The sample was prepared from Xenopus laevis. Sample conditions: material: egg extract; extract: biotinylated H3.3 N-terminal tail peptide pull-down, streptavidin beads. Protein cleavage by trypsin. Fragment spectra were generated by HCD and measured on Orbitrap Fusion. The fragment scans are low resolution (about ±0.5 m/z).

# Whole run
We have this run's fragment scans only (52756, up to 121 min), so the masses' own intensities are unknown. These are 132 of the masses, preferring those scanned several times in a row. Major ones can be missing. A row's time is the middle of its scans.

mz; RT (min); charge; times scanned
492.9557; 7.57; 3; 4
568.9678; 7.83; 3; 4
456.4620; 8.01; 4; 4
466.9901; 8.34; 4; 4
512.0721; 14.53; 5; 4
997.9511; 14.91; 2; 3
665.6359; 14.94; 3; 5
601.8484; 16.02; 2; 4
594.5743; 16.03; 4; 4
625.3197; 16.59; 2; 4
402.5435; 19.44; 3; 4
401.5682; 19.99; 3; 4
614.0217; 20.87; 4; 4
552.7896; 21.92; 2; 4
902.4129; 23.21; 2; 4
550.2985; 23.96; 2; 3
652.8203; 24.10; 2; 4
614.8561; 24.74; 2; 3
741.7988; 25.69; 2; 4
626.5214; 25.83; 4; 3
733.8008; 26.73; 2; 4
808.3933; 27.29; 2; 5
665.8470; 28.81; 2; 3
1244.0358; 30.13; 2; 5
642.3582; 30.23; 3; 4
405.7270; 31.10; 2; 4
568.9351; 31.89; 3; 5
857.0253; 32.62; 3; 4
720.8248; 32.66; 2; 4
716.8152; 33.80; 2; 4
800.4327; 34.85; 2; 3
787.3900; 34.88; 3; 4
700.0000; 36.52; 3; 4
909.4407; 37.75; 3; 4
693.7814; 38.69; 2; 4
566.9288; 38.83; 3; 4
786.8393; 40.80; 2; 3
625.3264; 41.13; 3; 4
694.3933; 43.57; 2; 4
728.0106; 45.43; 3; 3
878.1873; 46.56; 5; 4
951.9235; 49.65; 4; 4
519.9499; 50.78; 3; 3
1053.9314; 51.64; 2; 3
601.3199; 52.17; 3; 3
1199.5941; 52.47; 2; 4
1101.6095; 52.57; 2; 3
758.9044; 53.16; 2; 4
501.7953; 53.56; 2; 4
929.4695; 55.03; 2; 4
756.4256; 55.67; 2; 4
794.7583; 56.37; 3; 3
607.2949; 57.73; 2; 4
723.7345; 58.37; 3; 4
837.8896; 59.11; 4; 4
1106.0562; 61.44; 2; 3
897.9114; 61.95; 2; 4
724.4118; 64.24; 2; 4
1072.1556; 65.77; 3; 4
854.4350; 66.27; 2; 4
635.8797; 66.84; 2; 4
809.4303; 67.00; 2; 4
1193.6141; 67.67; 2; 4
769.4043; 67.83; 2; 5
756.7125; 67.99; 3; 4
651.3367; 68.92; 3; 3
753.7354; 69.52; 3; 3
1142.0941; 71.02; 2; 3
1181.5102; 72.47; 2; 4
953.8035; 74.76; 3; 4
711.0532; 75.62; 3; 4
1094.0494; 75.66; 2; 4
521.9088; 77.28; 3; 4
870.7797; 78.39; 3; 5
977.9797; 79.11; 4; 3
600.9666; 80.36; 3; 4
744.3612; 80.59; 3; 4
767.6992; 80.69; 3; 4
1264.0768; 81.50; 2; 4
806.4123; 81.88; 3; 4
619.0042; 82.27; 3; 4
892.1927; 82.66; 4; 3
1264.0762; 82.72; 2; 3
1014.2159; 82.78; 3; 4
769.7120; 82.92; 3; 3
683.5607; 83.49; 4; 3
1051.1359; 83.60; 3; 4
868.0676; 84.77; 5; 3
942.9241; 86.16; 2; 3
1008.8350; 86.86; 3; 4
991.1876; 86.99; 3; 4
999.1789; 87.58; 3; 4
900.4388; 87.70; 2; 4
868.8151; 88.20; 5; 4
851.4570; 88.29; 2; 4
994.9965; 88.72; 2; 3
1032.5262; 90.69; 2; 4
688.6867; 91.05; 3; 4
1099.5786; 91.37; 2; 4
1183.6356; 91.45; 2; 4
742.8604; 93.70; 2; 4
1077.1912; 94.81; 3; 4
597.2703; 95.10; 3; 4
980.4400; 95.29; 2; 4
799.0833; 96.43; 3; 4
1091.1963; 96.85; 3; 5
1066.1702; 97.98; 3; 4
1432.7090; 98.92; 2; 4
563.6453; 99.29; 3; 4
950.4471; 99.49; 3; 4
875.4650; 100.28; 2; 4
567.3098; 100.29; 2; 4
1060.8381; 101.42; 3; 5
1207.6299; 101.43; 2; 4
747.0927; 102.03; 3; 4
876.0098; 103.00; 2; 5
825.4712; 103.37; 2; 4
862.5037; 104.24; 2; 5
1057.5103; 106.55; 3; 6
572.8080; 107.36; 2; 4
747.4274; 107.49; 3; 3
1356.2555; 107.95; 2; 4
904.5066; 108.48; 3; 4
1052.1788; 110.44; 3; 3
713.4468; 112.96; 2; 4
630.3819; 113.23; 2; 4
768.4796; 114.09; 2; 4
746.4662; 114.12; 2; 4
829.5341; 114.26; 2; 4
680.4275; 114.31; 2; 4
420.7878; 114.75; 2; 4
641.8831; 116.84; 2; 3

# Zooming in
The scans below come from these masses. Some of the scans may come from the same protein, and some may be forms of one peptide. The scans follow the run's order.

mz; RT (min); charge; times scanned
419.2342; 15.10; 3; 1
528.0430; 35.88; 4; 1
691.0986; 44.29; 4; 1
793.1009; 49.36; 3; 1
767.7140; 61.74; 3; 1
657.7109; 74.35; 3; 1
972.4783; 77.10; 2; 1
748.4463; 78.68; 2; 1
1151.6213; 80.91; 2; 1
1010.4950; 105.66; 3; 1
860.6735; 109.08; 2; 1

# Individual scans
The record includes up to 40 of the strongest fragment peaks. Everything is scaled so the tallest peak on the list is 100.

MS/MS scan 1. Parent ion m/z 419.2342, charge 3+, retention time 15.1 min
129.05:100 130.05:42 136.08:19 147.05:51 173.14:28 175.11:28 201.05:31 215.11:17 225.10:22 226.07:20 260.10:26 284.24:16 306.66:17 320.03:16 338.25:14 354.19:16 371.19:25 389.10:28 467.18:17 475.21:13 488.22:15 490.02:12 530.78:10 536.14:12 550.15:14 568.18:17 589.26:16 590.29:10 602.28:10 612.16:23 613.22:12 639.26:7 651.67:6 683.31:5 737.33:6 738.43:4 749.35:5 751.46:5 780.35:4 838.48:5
Marked peaks: 129.05 y1-H2O+, 147.05 y1+, 173.14 a2+, 201.05 b2+, 260.10 y2+, 320.03 b3-H2O+, 338.25 b3+, 371.19 y3-H2O+, 389.10 y3+, 467.18 b4+, 488.22 y4+, 550.15 b5-H2O+, 568.18 b5+, 589.26 y5+, 639.26 a6+
Candidate sequences:
#1 LSHETVTVELK, probability 99%

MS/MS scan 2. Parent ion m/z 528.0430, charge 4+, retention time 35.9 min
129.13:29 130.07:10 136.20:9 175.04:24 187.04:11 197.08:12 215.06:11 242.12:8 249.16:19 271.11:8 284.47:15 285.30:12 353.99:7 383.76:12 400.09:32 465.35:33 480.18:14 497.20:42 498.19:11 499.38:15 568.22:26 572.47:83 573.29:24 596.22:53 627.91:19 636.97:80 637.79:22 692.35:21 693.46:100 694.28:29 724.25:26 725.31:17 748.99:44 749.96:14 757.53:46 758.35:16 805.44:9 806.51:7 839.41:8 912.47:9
Marked peaks: 136.20 b2++, 175.04 y1+, 249.16 b4++, 400.09 b3+, 465.35 y8++, 480.18 b4-NH3+, 497.20 b4+, 568.22 a5+, 572.47 y10++, 596.22 b5+, 627.91 y11-H2O++, 636.97 y11++, 693.46 y12++, 724.25 b6+, 757.53 y13++, 912.47 y8-NH3+
Candidate sequences:
#1 NREPVQLETLSIRGNNIR, probability 99%

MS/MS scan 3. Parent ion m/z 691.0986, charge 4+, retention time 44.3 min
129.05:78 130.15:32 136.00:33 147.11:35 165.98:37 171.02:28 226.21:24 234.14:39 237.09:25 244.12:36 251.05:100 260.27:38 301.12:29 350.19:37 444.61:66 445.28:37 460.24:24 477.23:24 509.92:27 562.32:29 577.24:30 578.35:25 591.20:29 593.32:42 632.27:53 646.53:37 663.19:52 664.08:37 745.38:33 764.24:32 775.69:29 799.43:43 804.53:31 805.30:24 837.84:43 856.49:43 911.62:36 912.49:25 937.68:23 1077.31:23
Marked peaks: 129.05 y1-H2O+, 147.11 y1+, 251.05 b2+, 260.27 y2+, 350.19 b3+, 509.92 y13+++, 764.24 y13++, 775.69 y20+++, 799.43 y14++, 837.84 y22+++, 856.49 y15++, 937.68 b17++
Candidate sequences:
#1 IHVSDQEIQNAHASLDDTRLEELK, probability 90%

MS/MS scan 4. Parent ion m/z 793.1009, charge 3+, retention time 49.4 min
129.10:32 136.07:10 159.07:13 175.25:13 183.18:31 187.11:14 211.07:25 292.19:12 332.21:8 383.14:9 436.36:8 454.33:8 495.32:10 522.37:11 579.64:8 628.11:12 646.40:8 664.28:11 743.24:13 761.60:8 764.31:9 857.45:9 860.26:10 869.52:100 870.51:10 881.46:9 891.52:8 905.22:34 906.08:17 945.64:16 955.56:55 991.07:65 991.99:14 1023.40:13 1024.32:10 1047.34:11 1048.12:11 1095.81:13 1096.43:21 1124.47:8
Marked peaks: 159.07 a2+, 175.25 y1+, 187.11 b2+, 522.37 y10++, 664.28 y12++, 743.24 y7+, 764.31 y14++ or y22+++, 857.45 y8+, 869.52 y16++, 905.22 y17++, 955.56 y18++, 991.07 y19++, 1096.43 y21++
Candidate sequences:
#1 SVPLATAPIAEQRADNVPTATVR, probability 99%

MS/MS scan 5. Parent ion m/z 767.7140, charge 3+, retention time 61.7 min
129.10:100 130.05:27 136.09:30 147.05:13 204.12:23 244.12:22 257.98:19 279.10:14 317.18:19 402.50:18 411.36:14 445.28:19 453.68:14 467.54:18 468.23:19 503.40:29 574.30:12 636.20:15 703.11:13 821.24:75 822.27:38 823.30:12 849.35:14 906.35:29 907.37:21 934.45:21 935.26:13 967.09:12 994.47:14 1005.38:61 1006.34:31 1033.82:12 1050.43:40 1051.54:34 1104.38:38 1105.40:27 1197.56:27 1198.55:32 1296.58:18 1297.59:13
Marked peaks: 129.10 y1-H2O+, 136.09 immonium Y, 147.05 y1+, 204.12 y2+, 317.18 y3+, 411.36 b7++, 445.28 y4+, 453.68 y8++, 467.54 b8++, 503.40 b9++, 574.30 y5+, 636.20 b5+, 821.24 b7+, 822.27 b7+ isotope, 849.35 y7+, 906.35 y8+, 907.37 y8+ isotope, 934.45 b8+, 935.26 b8+ isotope, 1005.38 b9+, 1006.34 b9+ isotope, 1050.43 y10+ or y19++, 1104.38 b10+, 1105.40 b10+ isotope, 1197.56 y11+, 1296.58 y12+, 1297.59 y12+ isotope
Candidate sequences:
#1 NSRYDGQIAVFGSGFQEQLGK, probability 99%

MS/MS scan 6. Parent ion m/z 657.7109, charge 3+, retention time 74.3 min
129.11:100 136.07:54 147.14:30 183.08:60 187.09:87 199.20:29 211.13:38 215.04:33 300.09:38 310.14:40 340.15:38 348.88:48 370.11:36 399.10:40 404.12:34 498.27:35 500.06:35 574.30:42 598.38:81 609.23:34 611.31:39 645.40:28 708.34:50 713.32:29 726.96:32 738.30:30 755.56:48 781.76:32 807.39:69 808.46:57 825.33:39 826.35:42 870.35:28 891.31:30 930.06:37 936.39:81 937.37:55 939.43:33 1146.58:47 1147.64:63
Marked peaks: 136.07 immonium Y, 147.14 y1+, 187.09 a2+, 215.04 b2+, 310.14 y2+, 609.23 y5+, 708.34 y6+, 738.30 b14-NH3++, 781.76 b15++, 807.39 y7+, 825.33 b8+, 870.35 y16-NH3++ or y16-H2O++, 936.39 y8+, 937.37 y8+ isotope, 1146.58 y10+
Candidate sequences:
#1 TLKLPGSQPLEVVEAVYK, probability 99%

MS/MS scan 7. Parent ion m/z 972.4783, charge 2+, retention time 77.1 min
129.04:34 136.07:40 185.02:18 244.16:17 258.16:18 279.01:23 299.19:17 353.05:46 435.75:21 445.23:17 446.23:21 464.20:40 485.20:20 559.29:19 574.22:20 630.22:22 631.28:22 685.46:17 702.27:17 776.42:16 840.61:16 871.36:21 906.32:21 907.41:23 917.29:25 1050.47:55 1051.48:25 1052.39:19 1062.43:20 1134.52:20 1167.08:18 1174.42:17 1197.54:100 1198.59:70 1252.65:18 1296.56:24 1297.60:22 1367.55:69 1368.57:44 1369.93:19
Relative to scan 5, this peptide measures about 357.18 Da lighter. Recurring here: that scan's y4+, y5+, y8+, y11+ and y12+. Moved by the same mass: scan 5's b5+ to 279.01 (b2+ here), b7+ to 464.20 (b4+ here).
Marked peaks: 129.04 y1-H2O+, 279.01 b2+, 299.19 y3-H2O+, 445.23 y4+, 446.23 b4-H2O+, 464.20 b4+, 559.29 b5-H2O+, 574.22 y5+, 630.22 b6-H2O+, 702.27 y6+, 906.32 y8+, 1050.47 y10+, 1051.48 y10+ isotope, 1197.54 y11+, 1198.59 y11+ isotope, 1296.56 y12+, 1297.60 y12+ isotope, 1367.55 y13+, 1368.57 y13+ isotope
Candidate sequences:
#1 YDGQIAVFGSGFQEQLGK, probability 99%

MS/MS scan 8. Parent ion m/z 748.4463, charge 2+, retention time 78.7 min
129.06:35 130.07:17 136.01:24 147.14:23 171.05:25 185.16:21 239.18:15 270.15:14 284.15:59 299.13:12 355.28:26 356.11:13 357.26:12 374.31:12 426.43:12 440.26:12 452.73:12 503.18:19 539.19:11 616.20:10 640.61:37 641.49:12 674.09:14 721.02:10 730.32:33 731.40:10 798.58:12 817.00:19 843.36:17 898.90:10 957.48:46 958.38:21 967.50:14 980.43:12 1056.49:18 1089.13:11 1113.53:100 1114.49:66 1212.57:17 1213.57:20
Marked peaks: 129.06 y1-H2O+, 147.14 y1+, 171.05 b2+, 284.15 b3+, 355.28 a4+, 374.31 y3+, 440.26 b5+, 503.18 y4+, 539.19 b6+, 616.20 y5+, 730.32 y6+, 731.40 y6+ isotope, 843.36 y7+, 957.48 y8+, 958.38 y8+ isotope, 1056.49 y9+, 1113.53 y10+, 1114.49 y10+ isotope, 1212.57 y11+
Candidate sequences:
#1 LGLVGVNLNLEQVK, probability 99%

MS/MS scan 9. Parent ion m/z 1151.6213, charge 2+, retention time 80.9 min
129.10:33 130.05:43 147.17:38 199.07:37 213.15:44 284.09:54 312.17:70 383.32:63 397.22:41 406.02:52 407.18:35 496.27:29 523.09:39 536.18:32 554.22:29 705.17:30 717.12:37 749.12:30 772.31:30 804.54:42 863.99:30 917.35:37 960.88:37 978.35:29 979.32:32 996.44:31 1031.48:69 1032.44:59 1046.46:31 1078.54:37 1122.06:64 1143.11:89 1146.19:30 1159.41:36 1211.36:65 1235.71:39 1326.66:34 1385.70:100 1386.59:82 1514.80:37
Marked peaks: 129.10 y1-H2O+, 147.17 y1+, 213.15 b2+, 284.09 a3+, 312.17 b3+, 383.32 b4+, 496.27 b5+, 749.12 y13-H2O++, 917.35 b8+, 960.88 y16++, 996.44 b9-H2O+ or y17++, 1031.48 y9+, 1078.54 b19++, 1159.41 y10+, 1385.70 y12+, 1386.59 y12+ isotope, 1514.80 y13+
Candidate sequences:
#1 VLVALYEEPEKPNNALDFLK, probability 99%

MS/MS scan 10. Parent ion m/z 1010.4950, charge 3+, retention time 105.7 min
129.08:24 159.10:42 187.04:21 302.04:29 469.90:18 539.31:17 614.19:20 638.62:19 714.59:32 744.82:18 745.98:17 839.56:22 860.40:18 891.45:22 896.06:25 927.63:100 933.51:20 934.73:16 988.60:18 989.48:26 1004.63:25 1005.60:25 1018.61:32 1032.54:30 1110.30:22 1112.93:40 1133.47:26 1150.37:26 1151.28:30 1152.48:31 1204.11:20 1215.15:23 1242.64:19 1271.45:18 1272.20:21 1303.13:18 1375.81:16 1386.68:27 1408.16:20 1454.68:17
Marked peaks: 129.08 y1-H2O+, 159.10 a2+, 187.04 b2+, 302.04 b3+, 891.45 y8+, 1133.47 y10-H2O+, 1150.37 y20++, 1215.15 y21++, 1271.45 b23++ or y22++
Candidate sequences:
#1 SVDGEIEGLNDSYKELEFLSMANVELK, probability 90%

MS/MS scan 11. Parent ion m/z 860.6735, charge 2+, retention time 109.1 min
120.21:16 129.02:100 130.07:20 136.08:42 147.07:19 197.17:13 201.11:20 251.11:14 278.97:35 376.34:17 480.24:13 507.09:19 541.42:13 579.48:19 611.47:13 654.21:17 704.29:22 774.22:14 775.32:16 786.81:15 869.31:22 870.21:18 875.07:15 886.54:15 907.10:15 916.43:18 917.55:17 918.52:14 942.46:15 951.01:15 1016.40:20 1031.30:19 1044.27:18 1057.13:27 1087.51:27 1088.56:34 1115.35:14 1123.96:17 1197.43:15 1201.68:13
Marked peaks: no assignments
Candidate sequences: unidentified

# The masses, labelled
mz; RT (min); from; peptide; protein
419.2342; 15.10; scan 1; LSHETVTVELK; snrpd1.S
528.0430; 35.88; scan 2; NREPVQLETLSIRGNNIR; snrpd1.S
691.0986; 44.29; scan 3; IHVSDQEIQNAHASLDDTRLEELK; a variant or close relative of uba1a
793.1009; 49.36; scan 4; SVPLATAPIAEQRADNVPTATVR; Coatomer subunit gamma (A0A974HPU5)
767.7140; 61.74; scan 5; NSRYDGQIAVFGSGFQEQLGK; uba1a
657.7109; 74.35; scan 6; TLKLPGSQPLEVVEAVYK; uba1a
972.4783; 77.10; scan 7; YDGQIAVFGSGFQEQLGK; uba1a
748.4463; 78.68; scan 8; LGLVGVNLNLEQVK; acly.L
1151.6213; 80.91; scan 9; VLVALYEEPEKPNNALDFLK; mycbp.L
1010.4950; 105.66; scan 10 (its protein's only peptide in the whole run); SVDGEIEGLNDSYKELEFLSMANVELK; anp32e (rests on one peptide)
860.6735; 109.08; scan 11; not assigned; -

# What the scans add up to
- Scans 1 and 2: 2 peptides of Small nuclear ribonucleoprotein Sm D1 (snrpd1.S, Q6GR62). These scans cover residues 10-20 and 49-66 of its 119 residues.
- Scans 3, 5, 6 and 7: 4 peptides of E1 ubiquitin-activating enzyme (uba1a, Q801S7) or of its close relatives.